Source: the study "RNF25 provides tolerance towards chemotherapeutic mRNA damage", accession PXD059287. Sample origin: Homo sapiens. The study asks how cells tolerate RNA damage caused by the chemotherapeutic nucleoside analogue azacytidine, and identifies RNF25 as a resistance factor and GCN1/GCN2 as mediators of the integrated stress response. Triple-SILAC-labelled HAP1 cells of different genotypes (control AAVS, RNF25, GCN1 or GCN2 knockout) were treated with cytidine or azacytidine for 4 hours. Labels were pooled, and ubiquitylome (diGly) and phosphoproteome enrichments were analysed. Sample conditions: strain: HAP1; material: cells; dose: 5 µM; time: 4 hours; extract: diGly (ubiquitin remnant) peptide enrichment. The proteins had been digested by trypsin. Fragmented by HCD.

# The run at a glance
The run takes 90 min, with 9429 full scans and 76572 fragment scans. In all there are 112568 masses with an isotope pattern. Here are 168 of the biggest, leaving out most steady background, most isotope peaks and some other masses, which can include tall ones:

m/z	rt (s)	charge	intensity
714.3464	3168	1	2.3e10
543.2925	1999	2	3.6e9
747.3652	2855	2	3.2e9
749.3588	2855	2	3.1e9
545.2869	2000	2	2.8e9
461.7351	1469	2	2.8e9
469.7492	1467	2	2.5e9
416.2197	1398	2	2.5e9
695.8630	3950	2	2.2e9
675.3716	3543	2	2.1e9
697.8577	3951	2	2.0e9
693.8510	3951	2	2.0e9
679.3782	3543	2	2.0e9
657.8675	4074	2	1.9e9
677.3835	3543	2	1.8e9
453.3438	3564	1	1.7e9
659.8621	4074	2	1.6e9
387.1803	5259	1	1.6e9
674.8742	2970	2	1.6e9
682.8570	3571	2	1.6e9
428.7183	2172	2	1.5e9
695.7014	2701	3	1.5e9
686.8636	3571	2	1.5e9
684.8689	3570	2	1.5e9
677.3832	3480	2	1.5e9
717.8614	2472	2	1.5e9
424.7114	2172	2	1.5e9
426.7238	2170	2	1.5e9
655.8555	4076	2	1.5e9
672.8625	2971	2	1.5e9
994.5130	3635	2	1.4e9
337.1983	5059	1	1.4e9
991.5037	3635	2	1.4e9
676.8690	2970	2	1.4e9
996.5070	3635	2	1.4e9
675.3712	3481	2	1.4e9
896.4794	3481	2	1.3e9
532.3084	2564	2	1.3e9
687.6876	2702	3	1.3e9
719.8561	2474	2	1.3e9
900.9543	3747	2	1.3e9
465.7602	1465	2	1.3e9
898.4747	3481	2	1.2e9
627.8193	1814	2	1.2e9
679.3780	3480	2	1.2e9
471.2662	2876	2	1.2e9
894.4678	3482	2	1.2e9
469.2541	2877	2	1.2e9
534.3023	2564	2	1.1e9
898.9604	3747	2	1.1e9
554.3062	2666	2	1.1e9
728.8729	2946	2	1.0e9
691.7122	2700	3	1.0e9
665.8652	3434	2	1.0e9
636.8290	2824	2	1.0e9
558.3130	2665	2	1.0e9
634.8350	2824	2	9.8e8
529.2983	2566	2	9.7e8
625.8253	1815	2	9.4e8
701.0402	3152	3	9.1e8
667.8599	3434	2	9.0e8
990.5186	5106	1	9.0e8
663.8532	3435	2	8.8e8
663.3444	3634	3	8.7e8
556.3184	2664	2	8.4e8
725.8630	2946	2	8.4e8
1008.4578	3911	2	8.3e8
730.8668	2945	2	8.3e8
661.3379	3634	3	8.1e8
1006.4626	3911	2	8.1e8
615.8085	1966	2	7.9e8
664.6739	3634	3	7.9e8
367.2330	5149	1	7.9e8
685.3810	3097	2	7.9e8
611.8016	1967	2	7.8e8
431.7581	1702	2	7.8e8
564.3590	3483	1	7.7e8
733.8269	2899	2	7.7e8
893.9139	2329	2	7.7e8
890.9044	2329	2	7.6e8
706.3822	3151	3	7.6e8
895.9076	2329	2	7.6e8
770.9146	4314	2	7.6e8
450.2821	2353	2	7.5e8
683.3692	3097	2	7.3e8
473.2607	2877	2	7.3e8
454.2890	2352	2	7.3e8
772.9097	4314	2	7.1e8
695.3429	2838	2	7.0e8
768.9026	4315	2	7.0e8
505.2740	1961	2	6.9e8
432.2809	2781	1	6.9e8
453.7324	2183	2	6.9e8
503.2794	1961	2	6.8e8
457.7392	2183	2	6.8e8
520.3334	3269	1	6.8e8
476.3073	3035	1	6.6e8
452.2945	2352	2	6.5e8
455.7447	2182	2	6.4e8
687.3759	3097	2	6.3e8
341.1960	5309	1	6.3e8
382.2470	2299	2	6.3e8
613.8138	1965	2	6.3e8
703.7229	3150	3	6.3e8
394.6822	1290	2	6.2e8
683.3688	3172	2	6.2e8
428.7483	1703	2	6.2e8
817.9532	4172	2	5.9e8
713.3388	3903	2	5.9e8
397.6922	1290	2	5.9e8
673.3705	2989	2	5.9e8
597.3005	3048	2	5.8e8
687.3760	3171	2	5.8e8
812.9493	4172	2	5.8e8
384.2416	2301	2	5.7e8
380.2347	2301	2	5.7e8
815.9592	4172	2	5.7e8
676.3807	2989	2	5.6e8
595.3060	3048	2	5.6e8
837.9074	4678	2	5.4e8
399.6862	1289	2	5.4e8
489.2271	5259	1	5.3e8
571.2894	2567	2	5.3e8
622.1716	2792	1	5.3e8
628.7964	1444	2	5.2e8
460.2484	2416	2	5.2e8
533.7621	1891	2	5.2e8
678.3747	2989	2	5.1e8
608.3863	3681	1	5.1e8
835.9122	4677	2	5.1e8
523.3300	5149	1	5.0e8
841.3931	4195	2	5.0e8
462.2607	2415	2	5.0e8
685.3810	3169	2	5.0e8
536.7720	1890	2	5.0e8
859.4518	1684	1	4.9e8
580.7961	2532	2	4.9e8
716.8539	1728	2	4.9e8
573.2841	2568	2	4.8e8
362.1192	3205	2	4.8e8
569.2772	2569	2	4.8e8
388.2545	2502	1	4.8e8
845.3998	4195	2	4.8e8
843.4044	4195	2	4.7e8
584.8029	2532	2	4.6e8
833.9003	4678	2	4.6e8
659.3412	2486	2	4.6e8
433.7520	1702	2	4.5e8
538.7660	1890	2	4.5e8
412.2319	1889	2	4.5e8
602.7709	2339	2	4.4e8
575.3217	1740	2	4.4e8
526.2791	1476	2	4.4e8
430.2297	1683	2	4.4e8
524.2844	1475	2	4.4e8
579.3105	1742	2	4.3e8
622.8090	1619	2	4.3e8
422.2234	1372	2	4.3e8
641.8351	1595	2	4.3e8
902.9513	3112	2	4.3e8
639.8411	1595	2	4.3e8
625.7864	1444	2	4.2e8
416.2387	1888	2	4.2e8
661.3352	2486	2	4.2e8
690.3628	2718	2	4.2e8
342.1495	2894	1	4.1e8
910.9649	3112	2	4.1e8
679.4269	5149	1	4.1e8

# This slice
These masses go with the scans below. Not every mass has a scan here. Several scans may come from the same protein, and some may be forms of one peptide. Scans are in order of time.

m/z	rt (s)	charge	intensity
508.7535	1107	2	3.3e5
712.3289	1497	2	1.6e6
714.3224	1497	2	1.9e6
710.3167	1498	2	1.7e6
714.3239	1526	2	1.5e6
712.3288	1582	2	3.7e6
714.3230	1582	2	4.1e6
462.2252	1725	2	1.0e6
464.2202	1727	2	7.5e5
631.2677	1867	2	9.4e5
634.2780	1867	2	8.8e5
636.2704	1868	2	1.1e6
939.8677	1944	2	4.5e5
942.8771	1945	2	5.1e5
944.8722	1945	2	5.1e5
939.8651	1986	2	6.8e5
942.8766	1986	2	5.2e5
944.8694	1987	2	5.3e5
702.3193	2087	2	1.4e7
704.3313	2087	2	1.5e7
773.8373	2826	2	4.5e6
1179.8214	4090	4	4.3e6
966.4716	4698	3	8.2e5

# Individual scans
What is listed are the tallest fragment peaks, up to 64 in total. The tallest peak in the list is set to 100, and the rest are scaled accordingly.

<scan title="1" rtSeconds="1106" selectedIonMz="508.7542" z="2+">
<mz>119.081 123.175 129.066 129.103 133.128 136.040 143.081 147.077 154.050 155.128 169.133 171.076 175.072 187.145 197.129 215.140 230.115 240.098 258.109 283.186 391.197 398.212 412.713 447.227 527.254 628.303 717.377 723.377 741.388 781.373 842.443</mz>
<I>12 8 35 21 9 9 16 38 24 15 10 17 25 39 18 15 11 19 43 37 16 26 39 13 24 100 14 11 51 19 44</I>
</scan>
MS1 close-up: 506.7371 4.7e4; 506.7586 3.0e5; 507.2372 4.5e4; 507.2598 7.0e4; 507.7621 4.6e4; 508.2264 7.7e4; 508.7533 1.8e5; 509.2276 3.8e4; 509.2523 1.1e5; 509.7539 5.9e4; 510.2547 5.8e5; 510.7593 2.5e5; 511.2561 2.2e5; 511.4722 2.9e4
Likeliest peptide: SSTLTEDGAK[Label:13C(6)15N(2)] (secure, 99%)
Labelled peaks: internal GA 129.066; a(2)+ 147.077; y(1)+ 155.128; b(2)+ 175.072; internal TL-CO 187.145; internal TL-H2O 197.129; internal TL 215.140; b(3)-H2O+ 258.109; y(3)+ 283.186; y(4)+ 398.212; y(8)-H2O++ 412.713; y(5)+ 527.254; y(6)+ 628.303; y(7)-H2O+ 723.377; y(7)+ 741.388; y(8)+ 842.443

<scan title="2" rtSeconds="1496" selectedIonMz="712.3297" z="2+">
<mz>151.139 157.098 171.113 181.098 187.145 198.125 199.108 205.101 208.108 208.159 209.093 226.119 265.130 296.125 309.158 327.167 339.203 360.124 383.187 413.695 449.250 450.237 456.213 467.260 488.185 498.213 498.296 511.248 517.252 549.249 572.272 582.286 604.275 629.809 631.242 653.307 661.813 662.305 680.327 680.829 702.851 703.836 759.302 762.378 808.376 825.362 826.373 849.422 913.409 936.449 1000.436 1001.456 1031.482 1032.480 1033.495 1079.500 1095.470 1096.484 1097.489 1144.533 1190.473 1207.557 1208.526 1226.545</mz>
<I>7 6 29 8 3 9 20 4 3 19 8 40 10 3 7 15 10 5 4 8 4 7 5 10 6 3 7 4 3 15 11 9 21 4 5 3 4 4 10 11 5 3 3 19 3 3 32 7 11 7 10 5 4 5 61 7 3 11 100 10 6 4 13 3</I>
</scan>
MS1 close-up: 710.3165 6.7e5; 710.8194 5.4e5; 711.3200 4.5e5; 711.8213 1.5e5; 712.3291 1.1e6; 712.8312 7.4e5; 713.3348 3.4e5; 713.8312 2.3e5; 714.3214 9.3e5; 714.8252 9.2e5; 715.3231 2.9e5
Likeliest peptide: TPQPSSPM[Oxidation]DQMGK[Label:2H(4)] (secure, 99%)
Labelled peaks: y(1)+ 151.139; a(2)+ 171.113; b(2)-H2O+ 181.098; internal PQ-CO 198.125; b(2)+ 199.108; y(2)+ 208.159; internal PQ 226.119; b(3)-H2O+ 309.158; b(3)+ 327.167; y(3)+ 339.203; internal PM[Oxidation]D 360.124; y(7)++ 413.695; y(4)-H2O+ 449.250; y(4)-NH3+ 450.237; y(4)+ 467.260; internal PM[Oxidation]DQ 488.185; b(5)+ 511.248; y(10)-CH4SO++ 517.252; y(10)++ 549.249; y(5)+ 582.286; y(11)-H2O++ 604.275; y(12)-CH4SO++ 629.809; internal PSSPM[Oxidation]D 631.242; y(12)++ 661.813; precursor-CH4SO++ 680.327; precursor-CH4SO++ isotope 680.829; y(7)-CH4SO+ 762.378; y(7)+ 826.373; y(8)+ 913.409; y(9)+ 1000.436; y(10)-CH4SO+ 1033.495; y(10)+ 1097.489; y(11)-NH3+ 1208.526

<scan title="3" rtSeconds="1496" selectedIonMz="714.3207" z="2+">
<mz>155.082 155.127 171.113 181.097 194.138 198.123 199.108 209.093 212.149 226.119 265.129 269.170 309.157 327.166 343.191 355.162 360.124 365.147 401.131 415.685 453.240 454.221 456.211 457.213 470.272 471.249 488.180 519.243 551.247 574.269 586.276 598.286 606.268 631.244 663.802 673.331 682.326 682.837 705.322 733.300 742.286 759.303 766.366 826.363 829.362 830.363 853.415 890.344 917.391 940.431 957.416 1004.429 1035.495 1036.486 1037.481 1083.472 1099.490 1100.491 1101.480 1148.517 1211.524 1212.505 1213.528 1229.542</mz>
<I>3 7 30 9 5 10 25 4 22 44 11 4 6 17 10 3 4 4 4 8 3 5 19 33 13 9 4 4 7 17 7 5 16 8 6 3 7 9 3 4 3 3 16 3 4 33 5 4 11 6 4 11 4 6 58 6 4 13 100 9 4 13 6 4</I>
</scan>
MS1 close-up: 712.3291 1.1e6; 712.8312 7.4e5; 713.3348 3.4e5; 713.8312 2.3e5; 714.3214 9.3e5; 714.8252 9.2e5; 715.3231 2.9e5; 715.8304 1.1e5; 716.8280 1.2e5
Against scan 2, this peptide measures about 3.98 Da heavier. The peaks in common include that scan's b(2)+ and b(3)+. Shifted by that mass, divided by the ion's charge: that scan's y(3)+ to 343.191, y(4)+ to 471.249, y(5)+ to 586.276, y(7)+ to 830.363, y(7)++ to 415.685.
Likeliest peptide: TPQPSSPM[Oxidation]DQMGK[Label:13C(6)15N(2)] (secure, 99%)
Labelled peaks: y(1)+ 155.127; a(2)+ 171.113; b(2)-H2O+ 181.097; y(2)-H2O+ 194.138; internal PQ-CO 198.123; b(2)+ 199.108; y(2)+ 212.149; internal PQ 226.119; b(3)-H2O+ 309.157; b(3)+ 327.166; y(3)+ 343.191; internal PM[Oxidation]D 360.124; y(7)++ 415.685; y(4)-H2O+ 453.240; y(4)-NH3+ 454.221; y(4)+ 471.249; internal PM[Oxidation]DQ 488.180; y(10)-CH4SO++ 519.243; y(10)++ 551.247; y(5)+ 586.276; b(6)+ 598.286; y(11)-H2O++ 606.268; internal PSSPM[Oxidation]D 631.244; y(12)++ 663.802; precursor-CH4SO++ 682.326; precursor-H2O++ 705.322; y(7)-CH4SO+ 766.366; y(7)+ 830.363; y(8)+ 917.391; y(9)-CH4SO+ 940.431; y(9)+ 1004.429; y(10)-CH4SO+ 1037.481; y(10)-H2O+ 1083.472; y(10)+ 1101.480; y(11)-H2O+ 1211.524; y(11)-NH3+ 1212.505; y(11)+ 1229.542

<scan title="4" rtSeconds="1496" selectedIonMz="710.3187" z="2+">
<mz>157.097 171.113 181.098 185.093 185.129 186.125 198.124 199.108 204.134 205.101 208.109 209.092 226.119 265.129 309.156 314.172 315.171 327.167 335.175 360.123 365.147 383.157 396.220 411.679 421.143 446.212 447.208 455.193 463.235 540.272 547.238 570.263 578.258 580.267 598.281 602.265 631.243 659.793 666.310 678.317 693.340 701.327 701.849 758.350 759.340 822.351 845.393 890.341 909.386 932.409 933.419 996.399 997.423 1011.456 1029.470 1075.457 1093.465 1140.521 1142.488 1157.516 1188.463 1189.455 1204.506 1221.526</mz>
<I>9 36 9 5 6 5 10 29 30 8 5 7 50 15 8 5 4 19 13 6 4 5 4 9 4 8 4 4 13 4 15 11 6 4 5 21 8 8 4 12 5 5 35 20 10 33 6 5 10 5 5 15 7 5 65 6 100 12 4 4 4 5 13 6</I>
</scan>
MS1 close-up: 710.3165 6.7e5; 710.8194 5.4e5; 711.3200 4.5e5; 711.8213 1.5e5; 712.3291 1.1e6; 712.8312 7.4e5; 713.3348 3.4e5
Against scan 2, this peptide measures about 4.02 Da lighter. Shared peaks include that scan's b(2)+ and b(3)+. Shifted by that mass: that scan's y(2)+ to 204.134, y(3)+ to 335.175, y(4)+ to 463.235, y(5)+ to 578.258, y(7)+ to 822.351.
Likeliest peptide: TPQPSSPM[Oxidation]DQMGK (secure, 99%)
Labelled peaks: internal PS-CO 157.097; a(2)+ 171.113; b(2)-H2O+ 181.098; internal PS 185.093; y(2)-H2O+ 186.125; internal PQ-CO 198.124; b(2)+ 199.108; y(2)+ 204.134; internal PQ 226.119; b(3)-H2O+ 309.156; b(3)+ 327.167; y(3)+ 335.175; internal PM[Oxidation]D 360.123; y(7)++ 411.679; y(4)-NH3+ 446.212; y(8)++ 455.193; y(4)+ 463.235; y(10)++ 547.238; y(5)+ 578.258; b(6)-H2O+ 580.267; b(6)+ 598.281; y(11)-H2O++ 602.265; internal PSSPM[Oxidation]D 631.243; y(12)++ 659.793; b(7)-NH3+ 678.317; y(7)-CH4SO+ 758.350; y(7)+ 822.351; y(8)+ 909.386; y(9)-CH4SO+ 932.409; y(9)-CH4SO+ isotope 933.419; y(10)-CH4SO+ 1029.470; y(10)-H2O+ 1075.457; y(10)+ 1093.465; y(11)-NH3+ 1204.506; y(11)+ 1221.526

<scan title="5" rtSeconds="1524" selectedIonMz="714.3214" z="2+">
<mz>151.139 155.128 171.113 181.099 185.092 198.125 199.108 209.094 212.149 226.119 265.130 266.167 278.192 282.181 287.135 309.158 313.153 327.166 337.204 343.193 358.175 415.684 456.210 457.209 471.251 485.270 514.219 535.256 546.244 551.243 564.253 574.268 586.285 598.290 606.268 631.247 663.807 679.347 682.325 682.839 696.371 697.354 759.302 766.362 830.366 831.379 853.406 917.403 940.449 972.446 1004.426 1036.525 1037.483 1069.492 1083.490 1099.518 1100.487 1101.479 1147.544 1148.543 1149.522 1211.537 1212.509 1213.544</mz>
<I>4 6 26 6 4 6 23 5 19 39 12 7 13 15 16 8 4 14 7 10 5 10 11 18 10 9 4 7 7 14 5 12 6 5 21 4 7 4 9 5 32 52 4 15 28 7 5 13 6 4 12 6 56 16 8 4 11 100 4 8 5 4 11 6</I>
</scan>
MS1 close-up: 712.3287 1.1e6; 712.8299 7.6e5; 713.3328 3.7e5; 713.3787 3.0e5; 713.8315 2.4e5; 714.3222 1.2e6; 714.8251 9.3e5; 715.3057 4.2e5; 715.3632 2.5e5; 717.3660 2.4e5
The same precursor as scan 3 and at about the same time. Shared peaks include that scan's y(5)+, y(7)+, y(7)++, y(8)+, y(9)+, y(10)+, y(10)++ and y(12)++.
Likeliest peptide: TPQPSSPM[Oxidation]DQMGK[Label:13C(6)15N(2)] (secure, 99%)
Labelled peaks: y(1)+ 155.128; a(2)+ 171.113; b(2)-H2O+ 181.099; internal PS 185.092; internal PQ-CO 198.125; b(2)+ 199.108; y(2)+ 212.149; internal PQ 226.119; b(3)-H2O+ 309.158; internal QPS 313.153; b(3)+ 327.166; y(3)+ 343.193; y(7)++ 415.684; y(4)+ 471.251; y(10)++ 551.243; y(5)+ 586.285; b(6)+ 598.290; y(11)-H2O++ 606.268; y(12)++ 663.807; precursor-CH4SO++ 682.325; y(7)+ 830.366; y(8)+ 917.403; y(9)+ 1004.426; y(10)-CH4SO+ 1037.483; y(10)-H2O+ 1083.490; y(10)+ 1101.479; y(11)-H2O+ 1211.537; y(11)-NH3+ 1212.509

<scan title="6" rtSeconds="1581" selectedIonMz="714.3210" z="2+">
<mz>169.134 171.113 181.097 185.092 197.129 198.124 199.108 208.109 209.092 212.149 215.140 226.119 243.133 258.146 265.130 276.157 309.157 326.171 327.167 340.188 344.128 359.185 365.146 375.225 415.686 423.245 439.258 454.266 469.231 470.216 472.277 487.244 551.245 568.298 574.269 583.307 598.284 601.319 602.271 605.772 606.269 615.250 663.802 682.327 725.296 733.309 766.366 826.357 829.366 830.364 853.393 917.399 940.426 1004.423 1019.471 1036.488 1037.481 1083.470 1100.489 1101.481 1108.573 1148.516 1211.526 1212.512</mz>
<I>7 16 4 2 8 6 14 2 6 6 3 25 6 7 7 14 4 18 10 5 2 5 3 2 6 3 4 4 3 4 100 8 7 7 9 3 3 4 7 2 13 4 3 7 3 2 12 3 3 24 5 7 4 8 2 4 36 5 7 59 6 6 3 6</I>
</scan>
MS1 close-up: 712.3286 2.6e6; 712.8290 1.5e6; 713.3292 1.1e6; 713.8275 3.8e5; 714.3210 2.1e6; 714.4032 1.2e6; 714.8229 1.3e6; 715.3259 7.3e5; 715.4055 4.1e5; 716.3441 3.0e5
The same precursor as scan 3. A modification may sit on another residue here, which would move the fragments between the two sites. Recurring here: scan 3's y(2)+, y(7)+, y(7)++, y(8)+, y(9)+, y(10)+, y(10)++ and y(12)++.
Likeliest peptide: TPQPSSPMDQM[Oxidation]GK[Label:13C(6)15N(2)] (secure, 99%)
Labelled peaks: a(2)+ 171.113; b(2)-H2O+ 181.097; b(2)+ 199.108; y(2)+ 212.149; b(3)-H2O+ 309.157; b(3)+ 327.167; internal PMD 344.128; y(3)+ 359.185; y(7)++ 415.686; y(4)-CH4SO+ 423.245; y(4)-H2O+ 469.231; y(4)-NH3+ 470.216; y(4)+ 487.244; y(10)++ 551.245; b(6)+ 598.284; y(5)+ 602.271; y(11)-H2O++ 606.269; internal PSSPMD 615.250; y(12)++ 663.802; precursor-CH4SO++ 682.327; y(6)+ 733.309; y(7)-CH4SO+ 766.366; y(7)+ 830.364; y(8)-CH4SO+ 853.393; y(8)+ 917.399; y(9)-CH4SO+ 940.426; y(9)+ 1004.423; y(10)-CH4SO+ 1037.481; y(10)-H2O+ 1083.470; y(10)+ 1101.481; y(11)-H2O+ 1211.526; y(11)-NH3+ 1212.512

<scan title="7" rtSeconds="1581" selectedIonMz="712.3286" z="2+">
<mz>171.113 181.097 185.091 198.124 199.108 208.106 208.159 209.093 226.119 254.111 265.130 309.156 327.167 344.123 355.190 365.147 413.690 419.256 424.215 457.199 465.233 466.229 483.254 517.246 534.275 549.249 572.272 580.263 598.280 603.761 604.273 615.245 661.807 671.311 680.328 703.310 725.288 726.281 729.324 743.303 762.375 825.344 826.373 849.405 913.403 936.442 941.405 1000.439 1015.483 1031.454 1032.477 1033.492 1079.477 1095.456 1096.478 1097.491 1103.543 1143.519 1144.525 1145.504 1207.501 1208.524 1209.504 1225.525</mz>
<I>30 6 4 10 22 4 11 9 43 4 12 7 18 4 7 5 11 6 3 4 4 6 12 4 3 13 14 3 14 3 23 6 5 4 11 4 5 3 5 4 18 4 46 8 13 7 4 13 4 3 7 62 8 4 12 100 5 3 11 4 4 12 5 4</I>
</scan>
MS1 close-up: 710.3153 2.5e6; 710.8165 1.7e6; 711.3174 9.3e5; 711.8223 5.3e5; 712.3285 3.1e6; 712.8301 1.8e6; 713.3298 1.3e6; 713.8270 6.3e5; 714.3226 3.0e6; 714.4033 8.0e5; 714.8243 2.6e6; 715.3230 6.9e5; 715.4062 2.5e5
Same precursor as scan 2. A modification may sit on another residue here, which would move the fragments between the two sites. Shared peaks include scan 2's b(3)+, y(2)+, y(7)++, y(8)+, y(9)+, y(10)+, y(10)++ and y(12)++.
Likeliest peptide: TPQPSSPMDQM[Oxidation]GK[Label:2H(4)] (secure, 99%)
Labelled peaks: a(2)+ 171.113; b(2)-H2O+ 181.097; internal PS 185.091; internal PQ-CO 198.124; b(2)+ 199.108; y(2)+ 208.159; internal PQ 226.119; b(3)-H2O+ 309.156; b(3)+ 327.167; y(3)+ 355.190; y(7)++ 413.690; y(4)-CH4SO+ 419.256; b(4)+ 424.215; y(8)++ 457.199; y(4)-NH3+ 466.229; y(4)+ 483.254; y(10)-CH4SO++ 517.246; y(10)++ 549.249; b(6)-H2O+ 580.263; b(6)+ 598.280; y(11)-H2O++ 604.273; internal PSSPMD 615.245; y(12)++ 661.807; precursor-CH4SO++ 680.328; precursor-H2O++ 703.310; y(6)+ 729.324; y(7)-CH4SO+ 762.375; b(8)+ 826.373; y(8)-CH4SO+ 849.405; y(8)+ 913.403; y(9)-CH4SO+ 936.442; b(9)+ 941.405; y(9)+ 1000.439; y(10)-CH4SO+ 1033.492; y(10)-H2O+ 1079.477; y(10)+ 1097.491; y(11)-NH3+ 1208.524; y(11)+ 1225.525

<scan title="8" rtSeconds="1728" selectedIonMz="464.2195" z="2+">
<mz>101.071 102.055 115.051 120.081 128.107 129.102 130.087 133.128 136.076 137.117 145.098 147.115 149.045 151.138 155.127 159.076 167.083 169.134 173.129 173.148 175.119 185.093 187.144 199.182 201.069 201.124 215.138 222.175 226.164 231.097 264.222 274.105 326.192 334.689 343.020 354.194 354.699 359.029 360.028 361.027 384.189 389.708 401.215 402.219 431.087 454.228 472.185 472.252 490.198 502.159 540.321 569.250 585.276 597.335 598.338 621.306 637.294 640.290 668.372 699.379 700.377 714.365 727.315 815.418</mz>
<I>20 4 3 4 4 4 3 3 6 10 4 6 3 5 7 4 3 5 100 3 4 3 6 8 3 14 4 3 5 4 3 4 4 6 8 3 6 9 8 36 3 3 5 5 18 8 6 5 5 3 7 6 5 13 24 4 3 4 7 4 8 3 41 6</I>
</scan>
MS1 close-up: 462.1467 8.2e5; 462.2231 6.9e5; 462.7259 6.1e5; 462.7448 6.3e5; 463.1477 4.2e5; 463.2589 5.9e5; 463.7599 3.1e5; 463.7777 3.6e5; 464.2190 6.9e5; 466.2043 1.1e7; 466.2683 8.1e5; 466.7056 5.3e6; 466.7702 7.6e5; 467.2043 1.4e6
Likeliest peptide: SISADC[+125.0477]AK[+8.0142] (probable, 85%); or something else (outside chance, 15%)
Labelled peaks: y(1)-H2O+ 137.117; y(1)+ 155.127; a(2)+ 173.129; b(2)+ 201.124; y(2)+ 226.164; internal SAD 274.105; internal SADC[+125.0477] 502.159; y(4)+ 569.250; y(5)+ 640.290; y(6)+ 727.315

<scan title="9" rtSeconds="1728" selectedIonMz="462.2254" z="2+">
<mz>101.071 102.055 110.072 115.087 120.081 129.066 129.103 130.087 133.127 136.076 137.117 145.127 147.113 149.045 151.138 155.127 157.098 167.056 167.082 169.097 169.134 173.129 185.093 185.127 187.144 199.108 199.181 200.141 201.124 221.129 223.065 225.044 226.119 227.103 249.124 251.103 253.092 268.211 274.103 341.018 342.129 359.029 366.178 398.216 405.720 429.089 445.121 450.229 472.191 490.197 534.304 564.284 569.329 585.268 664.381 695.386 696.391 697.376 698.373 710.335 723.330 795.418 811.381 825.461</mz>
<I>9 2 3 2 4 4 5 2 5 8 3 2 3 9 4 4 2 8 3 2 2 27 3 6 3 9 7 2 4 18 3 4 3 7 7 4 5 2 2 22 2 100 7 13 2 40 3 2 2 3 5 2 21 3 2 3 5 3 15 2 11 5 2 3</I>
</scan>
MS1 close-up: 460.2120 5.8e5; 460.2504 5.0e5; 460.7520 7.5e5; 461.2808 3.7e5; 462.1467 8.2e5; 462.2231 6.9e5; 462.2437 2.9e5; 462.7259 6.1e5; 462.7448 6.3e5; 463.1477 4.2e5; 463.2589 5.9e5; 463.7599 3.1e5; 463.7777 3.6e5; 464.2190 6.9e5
Likeliest peptide: no confident match

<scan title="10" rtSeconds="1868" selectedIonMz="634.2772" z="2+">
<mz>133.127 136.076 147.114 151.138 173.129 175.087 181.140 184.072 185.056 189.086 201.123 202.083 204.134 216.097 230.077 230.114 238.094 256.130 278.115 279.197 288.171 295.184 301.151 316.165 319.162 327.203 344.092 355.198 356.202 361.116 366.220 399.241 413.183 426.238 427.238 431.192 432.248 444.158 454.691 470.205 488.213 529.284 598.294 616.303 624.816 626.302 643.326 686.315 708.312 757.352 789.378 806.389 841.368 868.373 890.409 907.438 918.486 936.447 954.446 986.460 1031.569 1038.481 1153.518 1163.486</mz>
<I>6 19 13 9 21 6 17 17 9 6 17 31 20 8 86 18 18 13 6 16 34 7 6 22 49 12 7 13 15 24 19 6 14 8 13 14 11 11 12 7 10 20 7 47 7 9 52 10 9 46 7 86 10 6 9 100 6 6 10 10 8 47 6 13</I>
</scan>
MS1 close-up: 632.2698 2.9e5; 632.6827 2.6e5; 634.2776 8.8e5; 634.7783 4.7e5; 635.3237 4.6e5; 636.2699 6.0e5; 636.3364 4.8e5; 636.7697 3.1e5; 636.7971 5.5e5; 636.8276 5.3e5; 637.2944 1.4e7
Likeliest peptide: NDMTYNYANR[Label:13C(6)] (secure, 99%)
Labelled peaks: immonium Y 136.076; y(1)+ 181.140; a(2)+ 202.083; b(2)+ 230.077; internal YN 278.115; y(2)+ 295.184; b(3)-NH3+ 344.092; b(3)+ 361.116; y(3)+ 366.220; b(4)-H2O+ 444.158; y(4)+ 529.284; y(5)-NH3+ 626.302; y(5)+ 643.326; y(6)+ 806.389; y(7)-NH3+ 890.409; y(7)+ 907.438; y(8)+ 1038.481; y(9)+ 1153.518

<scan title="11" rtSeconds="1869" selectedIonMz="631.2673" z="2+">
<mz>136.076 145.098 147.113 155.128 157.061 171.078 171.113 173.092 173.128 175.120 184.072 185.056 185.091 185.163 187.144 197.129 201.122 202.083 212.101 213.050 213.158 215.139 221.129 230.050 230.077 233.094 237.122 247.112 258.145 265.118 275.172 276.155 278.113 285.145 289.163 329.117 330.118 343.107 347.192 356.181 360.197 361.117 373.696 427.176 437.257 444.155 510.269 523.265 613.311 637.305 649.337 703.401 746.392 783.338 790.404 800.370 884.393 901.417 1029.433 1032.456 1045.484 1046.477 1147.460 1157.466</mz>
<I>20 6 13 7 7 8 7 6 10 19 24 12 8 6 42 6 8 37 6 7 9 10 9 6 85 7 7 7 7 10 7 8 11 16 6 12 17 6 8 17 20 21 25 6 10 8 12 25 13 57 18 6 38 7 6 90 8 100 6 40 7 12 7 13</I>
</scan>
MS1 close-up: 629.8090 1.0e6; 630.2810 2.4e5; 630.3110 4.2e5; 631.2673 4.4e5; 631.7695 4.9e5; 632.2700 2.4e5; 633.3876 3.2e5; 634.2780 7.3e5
Compared with scan 10, the neutral mass is about 6.02 Da lighter. The peaks in common include scan 10's b(2)+ and b(3)+. Moved by the same mass: that scan's y(1)+ to 175.120, y(2)+ to 289.163, y(3)+ to 360.197, y(4)+ to 523.265, y(5)+ to 637.305.
Likeliest peptide: NDMTYNYANR (secure, 99%)
Labelled peaks: immonium Y 136.076; y(1)+ 175.120; a(2)+ 202.083; b(2)-NH3+ 213.050; b(2)+ 230.077; internal MT 233.094; internal TY-CO 237.122; internal TY 265.118; internal YN 278.113; y(2)+ 289.163; b(3)-H2O+ 343.107; y(3)+ 360.197; b(3)+ 361.117; b(4)-H2O+ 444.155; y(4)+ 523.265; y(5)+ 637.305; y(6)-NH3+ 783.338; y(6)+ 800.370; y(7)-NH3+ 884.393; y(7)+ 901.417; y(8)+ 1032.456

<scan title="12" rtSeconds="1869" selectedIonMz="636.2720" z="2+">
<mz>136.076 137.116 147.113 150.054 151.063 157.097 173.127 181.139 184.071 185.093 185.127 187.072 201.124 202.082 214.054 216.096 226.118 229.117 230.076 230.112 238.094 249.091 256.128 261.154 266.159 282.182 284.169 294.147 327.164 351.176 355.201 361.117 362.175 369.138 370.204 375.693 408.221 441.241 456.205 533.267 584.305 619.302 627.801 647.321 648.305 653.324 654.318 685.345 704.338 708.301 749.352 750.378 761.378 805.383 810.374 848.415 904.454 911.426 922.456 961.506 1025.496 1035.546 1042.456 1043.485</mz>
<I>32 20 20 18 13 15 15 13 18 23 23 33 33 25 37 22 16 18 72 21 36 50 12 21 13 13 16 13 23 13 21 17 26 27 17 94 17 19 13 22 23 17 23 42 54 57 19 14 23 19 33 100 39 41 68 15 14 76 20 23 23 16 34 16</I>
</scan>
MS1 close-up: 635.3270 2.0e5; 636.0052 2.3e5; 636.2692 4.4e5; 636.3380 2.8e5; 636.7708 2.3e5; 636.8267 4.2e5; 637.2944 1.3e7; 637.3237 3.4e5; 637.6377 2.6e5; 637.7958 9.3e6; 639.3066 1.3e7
Against scan 11, the neutral mass is about 10.01 Da heavier. Shared peaks include scan 11's b(2)+ and b(3)+. Moved by the same mass: that scan's y(1)+ to 185.127, y(3)+ to 370.204, y(4)+ to 533.267, y(5)+ to 647.321, y(6)+ to 810.374.
Likeliest peptide: NDMTYNYANR[Label:13C(6)15N(4)] (secure, 99%)
Labelled peaks: immonium Y 136.076; y(1)+ 185.127; a(2)+ 202.082; b(2)+ 230.076; b(3)+ 361.117; y(3)+ 370.204; y(4)+ 533.267; y(5)+ 647.321; y(6)+ 810.374; y(7)+ 911.426; y(8)+ 1042.456

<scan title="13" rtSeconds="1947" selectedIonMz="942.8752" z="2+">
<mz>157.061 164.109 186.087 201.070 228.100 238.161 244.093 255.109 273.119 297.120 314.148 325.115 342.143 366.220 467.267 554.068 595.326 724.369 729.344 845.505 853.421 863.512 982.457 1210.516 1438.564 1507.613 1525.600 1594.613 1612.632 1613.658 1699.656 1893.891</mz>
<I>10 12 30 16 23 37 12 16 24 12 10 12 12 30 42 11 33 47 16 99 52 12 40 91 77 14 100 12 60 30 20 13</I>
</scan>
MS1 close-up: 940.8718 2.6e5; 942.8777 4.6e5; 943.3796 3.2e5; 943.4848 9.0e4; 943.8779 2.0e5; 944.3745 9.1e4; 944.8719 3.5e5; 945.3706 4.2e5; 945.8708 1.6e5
Likeliest peptide: GGASSSC[+125.0477]C[+125.0477]EEEQTQGR[+6.0201] (probable, 90%)
Labelled peaks: b(3)+ 186.087; y(2)+ 238.161; b(4)-H2O+ 255.109; b(4)+ 273.119; b(5)-H2O+ 342.143; y(3)+ 366.220; y(4)+ 467.267; y(5)+ 595.326; y(6)+ 724.369; y(8)+ 982.457; y(9)+ 1210.516; y(10)+ 1438.564; y(11)+ 1525.600; y(12)-H2O+ 1594.613; y(12)+ 1612.632; y(13)+ 1699.656

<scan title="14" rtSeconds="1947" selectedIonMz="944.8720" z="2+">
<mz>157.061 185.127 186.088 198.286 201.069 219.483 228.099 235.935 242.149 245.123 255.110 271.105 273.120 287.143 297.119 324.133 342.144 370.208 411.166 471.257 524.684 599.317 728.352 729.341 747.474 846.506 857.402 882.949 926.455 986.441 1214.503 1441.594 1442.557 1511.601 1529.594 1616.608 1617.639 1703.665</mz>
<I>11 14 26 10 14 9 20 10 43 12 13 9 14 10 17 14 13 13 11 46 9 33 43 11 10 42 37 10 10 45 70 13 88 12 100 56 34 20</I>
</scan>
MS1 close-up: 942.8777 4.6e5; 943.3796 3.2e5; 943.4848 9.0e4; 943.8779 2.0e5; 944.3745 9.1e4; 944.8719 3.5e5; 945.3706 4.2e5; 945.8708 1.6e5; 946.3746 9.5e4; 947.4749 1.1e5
Against scan 13, this peptide measures about 3.99 Da heavier. Recurring here: that scan's b(3)+ and b(4)+. Shifted by that mass: that scan's y(2)+ to 242.149, y(3)+ to 370.208, y(4)+ to 471.257, y(5)+ to 599.317, y(6)+ to 728.352.
Likeliest peptide: GGASSSC[+125.0477]C[+125.0477]EEEQTQGR[+10.0083] (probable, 90%)
Labelled peaks: y(1)+ 185.127; b(3)+ 186.088; y(2)+ 242.149; a(4)+ 245.123; b(4)-H2O+ 255.110; b(4)+ 273.120; b(5)-H2O+ 342.144; y(3)+ 370.208; y(4)+ 471.257; y(5)+ 599.317; y(6)+ 728.352; y(7)+ 857.402; y(8)+ 986.441; y(9)+ 1214.503; y(10)+ 1442.557; y(11)-H2O+ 1511.601; y(11)+ 1529.594; y(12)+ 1616.608; y(13)+ 1703.665

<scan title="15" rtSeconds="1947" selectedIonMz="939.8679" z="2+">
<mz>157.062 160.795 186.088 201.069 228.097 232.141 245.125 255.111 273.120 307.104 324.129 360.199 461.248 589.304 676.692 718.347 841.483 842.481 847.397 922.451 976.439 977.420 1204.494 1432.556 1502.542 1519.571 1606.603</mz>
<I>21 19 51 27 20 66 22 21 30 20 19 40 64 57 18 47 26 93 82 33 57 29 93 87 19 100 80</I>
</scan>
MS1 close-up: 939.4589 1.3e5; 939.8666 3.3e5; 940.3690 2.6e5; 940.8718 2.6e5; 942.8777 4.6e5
Relative to scan 13, the neutral mass is about 6.01 Da lighter. The peaks in common include that scan's b(3)+ and b(4)+. Moved by the same mass: scan 13's y(2)+ to 232.141, y(3)+ to 360.199, y(4)+ to 461.248, y(5)+ to 589.304, y(6)+ to 718.347.
Likeliest peptide: GGASSSC[+125.0477]C[+125.0477]EEEQTQGR (probable, 90%)
Labelled peaks: b(3)+ 186.088; y(2)+ 232.141; a(4)+ 245.125; b(4)-H2O+ 255.111; b(4)+ 273.120; y(3)+ 360.199; y(4)+ 461.248; y(5)+ 589.304; y(6)+ 718.347; y(7)+ 847.397; y(8)+ 976.439; y(9)+ 1204.494; y(10)+ 1432.556; y(11)-NH3+ 1502.542; y(11)+ 1519.571; y(12)+ 1606.603

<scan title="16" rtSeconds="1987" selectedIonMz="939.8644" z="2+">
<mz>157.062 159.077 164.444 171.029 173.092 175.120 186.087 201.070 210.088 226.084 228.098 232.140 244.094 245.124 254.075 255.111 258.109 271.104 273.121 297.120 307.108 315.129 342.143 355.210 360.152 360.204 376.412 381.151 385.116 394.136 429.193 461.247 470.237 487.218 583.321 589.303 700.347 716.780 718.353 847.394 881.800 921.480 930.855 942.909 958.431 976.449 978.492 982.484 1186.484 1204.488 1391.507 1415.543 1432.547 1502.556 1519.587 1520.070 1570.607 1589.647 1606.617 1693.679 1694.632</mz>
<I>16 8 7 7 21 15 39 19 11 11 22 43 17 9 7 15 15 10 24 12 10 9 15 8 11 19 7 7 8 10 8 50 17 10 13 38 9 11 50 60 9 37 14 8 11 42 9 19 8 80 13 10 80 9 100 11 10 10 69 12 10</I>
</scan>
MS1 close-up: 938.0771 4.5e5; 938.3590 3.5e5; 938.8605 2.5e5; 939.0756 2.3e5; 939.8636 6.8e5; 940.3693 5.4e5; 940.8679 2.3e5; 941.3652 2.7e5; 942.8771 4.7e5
Same precursor as scan 15. Shared peaks include scan 15's y(5)+, y(6)+, y(7)+, y(8)+, y(9)+, y(10)+, y(11)+ and y(12)+.
Likeliest peptide: GGASSSC[+125.0477]C[+125.0477]EEEQTQGR (probable, 90%)
Labelled peaks: internal AS 159.077; y(1)+ 175.120; b(3)+ 186.087; y(2)+ 232.140; a(4)+ 245.124; b(4)-H2O+ 255.111; internal EQ 258.109; b(4)+ 273.121; b(5)-H2O+ 342.143; b(5)+ 360.152; y(3)+ 360.204; y(4)+ 461.247; internal EQTQ 487.218; y(5)+ 589.303; y(6)-H2O+ 700.347; y(10)++ 716.780; y(6)+ 718.353; y(7)+ 847.394; precursor-H2O++ 930.855; y(8)-H2O+ 958.431; y(8)+ 976.449; y(9)-H2O+ 1186.484; y(9)+ 1204.488; y(10)-NH3+ 1415.543; y(10)+ 1432.547; y(11)-NH3+ 1502.556; y(11)+ 1519.587; y(12)+ 1606.617

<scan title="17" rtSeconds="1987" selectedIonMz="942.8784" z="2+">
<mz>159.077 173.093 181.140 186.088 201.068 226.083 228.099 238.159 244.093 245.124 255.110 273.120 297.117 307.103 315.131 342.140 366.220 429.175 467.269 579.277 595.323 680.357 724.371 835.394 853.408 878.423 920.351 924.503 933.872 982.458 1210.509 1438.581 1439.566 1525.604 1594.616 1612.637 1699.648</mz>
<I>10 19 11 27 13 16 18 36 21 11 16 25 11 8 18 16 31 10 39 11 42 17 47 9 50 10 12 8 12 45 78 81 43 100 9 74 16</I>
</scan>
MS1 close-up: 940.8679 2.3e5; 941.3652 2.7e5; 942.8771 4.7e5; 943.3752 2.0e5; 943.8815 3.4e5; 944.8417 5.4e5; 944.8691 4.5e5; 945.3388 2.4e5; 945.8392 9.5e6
Same precursor as scan 13. The peaks in common include scan 13's y(5)+, y(6)+, y(8)+, y(9)+, y(10)+, y(11)+, y(12)+ and y(13)+.
Likeliest peptide: GGASSSC[+125.0477]C[+125.0477]EEEQTQGR[+6.0201] (probable, 90%)
Labelled peaks: internal AS 159.077; y(1)+ 181.140; b(3)+ 186.088; y(2)+ 238.159; a(4)+ 245.124; b(4)-H2O+ 255.110; b(4)+ 273.120; b(5)-H2O+ 342.140; y(3)+ 366.220; b(6)-H2O+ 429.175; y(4)+ 467.269; y(5)+ 595.323; y(6)+ 724.371; y(7)-H2O+ 835.394; y(7)+ 853.408; precursor-H2O++ 933.872; y(8)+ 982.458; y(9)+ 1210.509; y(10)+ 1438.581; y(11)+ 1525.604; y(12)-H2O+ 1594.616; y(12)+ 1612.637; y(13)+ 1699.648

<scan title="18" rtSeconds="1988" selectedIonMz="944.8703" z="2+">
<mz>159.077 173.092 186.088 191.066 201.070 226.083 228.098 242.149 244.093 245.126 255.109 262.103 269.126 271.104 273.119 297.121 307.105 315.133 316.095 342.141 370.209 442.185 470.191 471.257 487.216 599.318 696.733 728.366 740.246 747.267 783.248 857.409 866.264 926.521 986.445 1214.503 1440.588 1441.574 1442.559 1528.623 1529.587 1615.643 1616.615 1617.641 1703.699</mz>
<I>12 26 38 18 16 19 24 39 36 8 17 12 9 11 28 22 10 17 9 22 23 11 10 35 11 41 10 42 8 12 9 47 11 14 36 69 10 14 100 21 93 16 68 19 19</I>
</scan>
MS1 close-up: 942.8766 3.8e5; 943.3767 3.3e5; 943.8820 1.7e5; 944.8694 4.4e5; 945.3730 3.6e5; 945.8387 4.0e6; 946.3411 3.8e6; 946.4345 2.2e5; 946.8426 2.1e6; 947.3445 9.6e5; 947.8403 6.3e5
Same precursor as scan 14. Recurring here: scan 14's y(5)+, y(6)+, y(7)+, y(8)+, y(9)+, y(10)+, y(11)+ and y(12)+.
Likeliest peptide: GGASSSC[+125.0477]C[+125.0477]EEEQTQGR[+10.0083] (probable, 90%)
Labelled peaks: internal AS 159.077; b(3)+ 186.088; y(2)+ 242.149; internal SSS-H2O 244.093; a(4)+ 245.126; b(4)-H2O+ 255.109; internal SSS 262.103; b(4)+ 273.119; internal SC[+125.0477] 316.095; b(5)-H2O+ 342.141; y(3)+ 370.209; y(4)+ 471.257; internal EQTQ 487.216; y(5)+ 599.318; y(6)+ 728.366; y(7)+ 857.409; y(8)+ 986.445; y(9)+ 1214.503; y(10)+ 1442.559; y(11)+ 1529.587; y(12)+ 1616.615

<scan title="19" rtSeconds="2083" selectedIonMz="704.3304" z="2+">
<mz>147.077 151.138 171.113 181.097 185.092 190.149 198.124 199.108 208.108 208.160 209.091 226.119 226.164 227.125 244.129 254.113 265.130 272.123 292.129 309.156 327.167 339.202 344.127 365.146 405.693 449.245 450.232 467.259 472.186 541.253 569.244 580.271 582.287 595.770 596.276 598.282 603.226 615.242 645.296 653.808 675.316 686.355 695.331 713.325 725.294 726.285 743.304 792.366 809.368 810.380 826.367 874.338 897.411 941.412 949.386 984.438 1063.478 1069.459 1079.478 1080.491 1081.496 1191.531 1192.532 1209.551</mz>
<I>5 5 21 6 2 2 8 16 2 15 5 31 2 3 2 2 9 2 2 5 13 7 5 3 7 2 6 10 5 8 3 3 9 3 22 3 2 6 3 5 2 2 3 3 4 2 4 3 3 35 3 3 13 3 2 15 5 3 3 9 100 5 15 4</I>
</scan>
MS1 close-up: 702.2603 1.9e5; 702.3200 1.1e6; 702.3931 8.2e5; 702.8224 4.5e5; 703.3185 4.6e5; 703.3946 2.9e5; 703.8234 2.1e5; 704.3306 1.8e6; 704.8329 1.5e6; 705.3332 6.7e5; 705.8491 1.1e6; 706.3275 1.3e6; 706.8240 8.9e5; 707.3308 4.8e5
Against scan 7, this peptide measures about 16.00 Da lighter. Recurring here: scan 7's b(2)+, b(3)+, b(6)+, b(8)+, b(9)+ and y(2)+. Moved by the same mass, divided by the ion's charge: scan 7's y(3)+ to 339.202, y(4)+ to 467.259, y(6)+ to 713.325, y(7)++ to 405.693, y(8)+ to 897.411.
Likeliest peptide: TPQPSSPMDQMGK[Label:2H(4)] (secure, 99%)
Labelled peaks: y(1)+ 151.138; a(2)+ 171.113; b(2)-H2O+ 181.097; internal PS 185.092; y(2)-H2O+ 190.149; internal PQ-CO 198.124; b(2)+ 199.108; y(2)+ 208.160; internal PQ 226.119; internal PSS-H2O 254.113; internal PSS 272.123; b(3)-H2O+ 309.156; b(3)+ 327.167; y(3)+ 339.202; internal PMD 344.127; y(7)++ 405.693; y(4)-H2O+ 449.245; y(4)-NH3+ 450.232; y(4)+ 467.259; internal PMDQ 472.186; y(10)++ 541.253; b(6)-H2O+ 580.271; y(5)+ 582.287; y(11)-H2O++ 596.276; b(6)+ 598.282; internal PMDQM 603.226; internal PSSPMD 615.242; y(12)-NH3++ 645.296; y(12)++ 653.808; b(7)+ 695.331; y(6)+ 713.325; y(7)-H2O+ 792.366; y(7)+ 810.380; b(8)+ 826.367; y(8)+ 897.411; b(9)+ 941.412; y(9)+ 984.438; y(10)-H2O+ 1063.478; b(10)+ 1069.459; y(10)+ 1081.496; y(11)-H2O+ 1191.531; y(11)-NH3+ 1192.532; y(11)+ 1209.551

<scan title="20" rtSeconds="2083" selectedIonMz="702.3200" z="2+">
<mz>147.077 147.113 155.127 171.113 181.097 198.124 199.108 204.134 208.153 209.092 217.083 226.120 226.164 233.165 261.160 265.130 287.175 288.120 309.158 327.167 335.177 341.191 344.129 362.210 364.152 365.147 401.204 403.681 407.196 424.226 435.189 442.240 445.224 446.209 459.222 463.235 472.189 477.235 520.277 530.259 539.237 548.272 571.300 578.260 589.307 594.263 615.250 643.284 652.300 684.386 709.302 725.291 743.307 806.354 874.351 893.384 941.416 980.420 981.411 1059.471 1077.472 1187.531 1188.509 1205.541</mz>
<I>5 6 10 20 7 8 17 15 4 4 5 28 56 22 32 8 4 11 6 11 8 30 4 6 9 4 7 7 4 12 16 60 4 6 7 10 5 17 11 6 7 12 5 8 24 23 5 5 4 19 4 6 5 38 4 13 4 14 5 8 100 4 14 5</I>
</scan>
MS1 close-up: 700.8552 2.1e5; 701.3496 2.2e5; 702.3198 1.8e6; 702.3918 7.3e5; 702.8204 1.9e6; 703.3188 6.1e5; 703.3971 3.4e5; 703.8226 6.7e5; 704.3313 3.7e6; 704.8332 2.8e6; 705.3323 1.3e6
Against scan 19, the neutral mass is about 4.02 Da lighter. The peaks in common include scan 19's b(2)+, b(3)+ and b(9)+. Moved by the same mass: that scan's y(1)+ to 147.113, y(2)+ to 204.134, y(3)+ to 335.177, y(4)+ to 463.235, y(5)+ to 578.260.
Likeliest peptide: TPQPSSPMDQMGK (secure, 99%)
Labelled peaks: y(1)+ 147.113; a(2)+ 171.113; b(2)-H2O+ 181.097; internal PQ-CO 198.124; b(2)+ 199.108; y(2)+ 204.134; internal PQ 226.120; b(3)-H2O+ 309.158; b(3)+ 327.167; y(3)+ 335.177; internal PMD 344.129; y(7)++ 403.681; b(4)-NH3+ 407.196; b(4)+ 424.226; y(4)-H2O+ 445.224; y(4)-NH3+ 446.209; y(4)+ 463.235; internal PMDQ 472.189; y(10)++ 539.237; y(5)+ 578.260; y(11)-H2O++ 594.263; internal PSSPMD 615.250; y(12)-NH3++ 643.284; y(6)+ 709.302; y(7)+ 806.354; y(8)+ 893.384; b(9)+ 941.416; y(9)+ 980.420; y(10)-H2O+ 1059.471; y(10)+ 1077.472; y(11)-H2O+ 1187.531; y(11)-NH3+ 1188.509; y(11)+ 1205.541

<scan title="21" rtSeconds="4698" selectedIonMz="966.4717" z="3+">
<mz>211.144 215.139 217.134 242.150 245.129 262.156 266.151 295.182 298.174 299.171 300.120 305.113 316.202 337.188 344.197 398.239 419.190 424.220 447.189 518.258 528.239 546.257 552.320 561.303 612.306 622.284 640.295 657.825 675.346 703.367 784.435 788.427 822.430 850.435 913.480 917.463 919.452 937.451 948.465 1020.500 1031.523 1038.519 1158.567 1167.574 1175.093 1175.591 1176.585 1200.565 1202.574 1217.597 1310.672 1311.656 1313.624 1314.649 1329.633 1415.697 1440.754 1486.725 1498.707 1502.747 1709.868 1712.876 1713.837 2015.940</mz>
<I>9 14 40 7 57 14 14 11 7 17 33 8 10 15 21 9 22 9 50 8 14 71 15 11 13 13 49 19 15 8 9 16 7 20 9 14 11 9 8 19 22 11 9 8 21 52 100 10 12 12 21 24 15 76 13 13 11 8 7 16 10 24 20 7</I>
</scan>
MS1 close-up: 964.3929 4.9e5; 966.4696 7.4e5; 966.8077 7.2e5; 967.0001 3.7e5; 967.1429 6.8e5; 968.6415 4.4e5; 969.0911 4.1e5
Likeliest peptide: SDPFVPPAASSEPLSTPWNELNYVGGR[Label:13C(6)15N(4)] (secure, 99%)
Labelled peaks: internal PL 211.144; internal PF-CO 217.134; y(2)+ 242.150; internal PF 245.129; internal PPA 266.151; internal PLS 298.174; y(3)+ 299.171; b(3)+ 300.120; internal PPAA 337.188; internal PFV 344.197; y(4)+ 398.239; a(4)+ 419.190; internal PPAAS 424.220; b(4)+ 447.189; a(5)+ 518.258; b(5)+ 546.257; y(5)+ 561.303; y(11)++ 657.825; y(6)+ 675.346; y(7)+ 788.427; y(9)+ 1031.523; y(22)-H2O++ 1167.574; y(22)++ 1176.585; y(10)-NH3+ 1200.565; y(10)+ 1217.597; y(11)+ 1314.649; y(12)+ 1415.697; y(15)+ 1712.876

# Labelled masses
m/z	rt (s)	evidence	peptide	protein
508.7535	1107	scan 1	SSTLTEDGAK[Label:13C(6)15N(2)]	ARID1A
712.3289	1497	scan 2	TPQPSSPM[Oxidation]DQMGK[Label:2H(4)]	ARID1A
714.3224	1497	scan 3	TPQPSSPM[Oxidation]DQMGK[Label:13C(6)15N(2)]	ARID1A
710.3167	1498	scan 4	TPQPSSPM[Oxidation]DQMGK	ARID1A
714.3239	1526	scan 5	TPQPSSPM[Oxidation]DQMGK[Label:13C(6)15N(2)]	ARID1A
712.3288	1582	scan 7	TPQPSSPMDQM[Oxidation]GK[Label:2H(4)]	ARID1A
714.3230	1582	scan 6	TPQPSSPMDQM[Oxidation]GK[Label:13C(6)15N(2)]	ARID1A
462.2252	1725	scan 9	unknown	-
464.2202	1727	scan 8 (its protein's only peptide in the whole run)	SISADC[+125.0477]AK[+8.0142]	AKAP13 (rests on one peptide)
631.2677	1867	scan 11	NDMTYNYANR	ARID1A
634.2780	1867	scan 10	NDMTYNYANR[Label:13C(6)]	ARID1A
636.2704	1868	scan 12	NDMTYNYANR[Label:13C(6)15N(4)]	ARID1A
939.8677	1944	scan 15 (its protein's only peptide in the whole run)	GGASSSC[+125.0477]C[+125.0477]EEEQTQGR	TSR3 (rests on one peptide)
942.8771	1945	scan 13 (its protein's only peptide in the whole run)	GGASSSC[+125.0477]C[+125.0477]EEEQTQGR[+6.0201]	TSR3 (rests on one peptide)
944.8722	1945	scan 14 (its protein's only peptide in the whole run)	GGASSSC[+125.0477]C[+125.0477]EEEQTQGR[+10.0083]	TSR3 (rests on one peptide)
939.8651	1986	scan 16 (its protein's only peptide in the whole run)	GGASSSC[+125.0477]C[+125.0477]EEEQTQGR	TSR3 (rests on one peptide)
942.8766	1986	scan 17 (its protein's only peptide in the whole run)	GGASSSC[+125.0477]C[+125.0477]EEEQTQGR[+6.0201]	TSR3 (rests on one peptide)
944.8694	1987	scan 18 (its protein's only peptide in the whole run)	GGASSSC[+125.0477]C[+125.0477]EEEQTQGR[+10.0083]	TSR3 (rests on one peptide)
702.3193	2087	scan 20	TPQPSSPMDQMGK	ARID1A
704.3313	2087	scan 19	TPQPSSPMDQMGK[Label:2H(4)]	ARID1A
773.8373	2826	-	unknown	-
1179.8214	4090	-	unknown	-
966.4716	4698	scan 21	SDPFVPPAASSEPLSTPWNELNYVGGR[Label:13C(6)15N(4)]	AKAP8

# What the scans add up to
- Scans 1, 2, 3, 4, 5, 6, 7, 10, 11, 12, 19 and 20: 3 peptides of AT-rich interactive domain-containing protein 1A (ARID1A, O14497). These scans cover residues 377-389, 1502-1511 and 1919-1928 of its 2285 residues.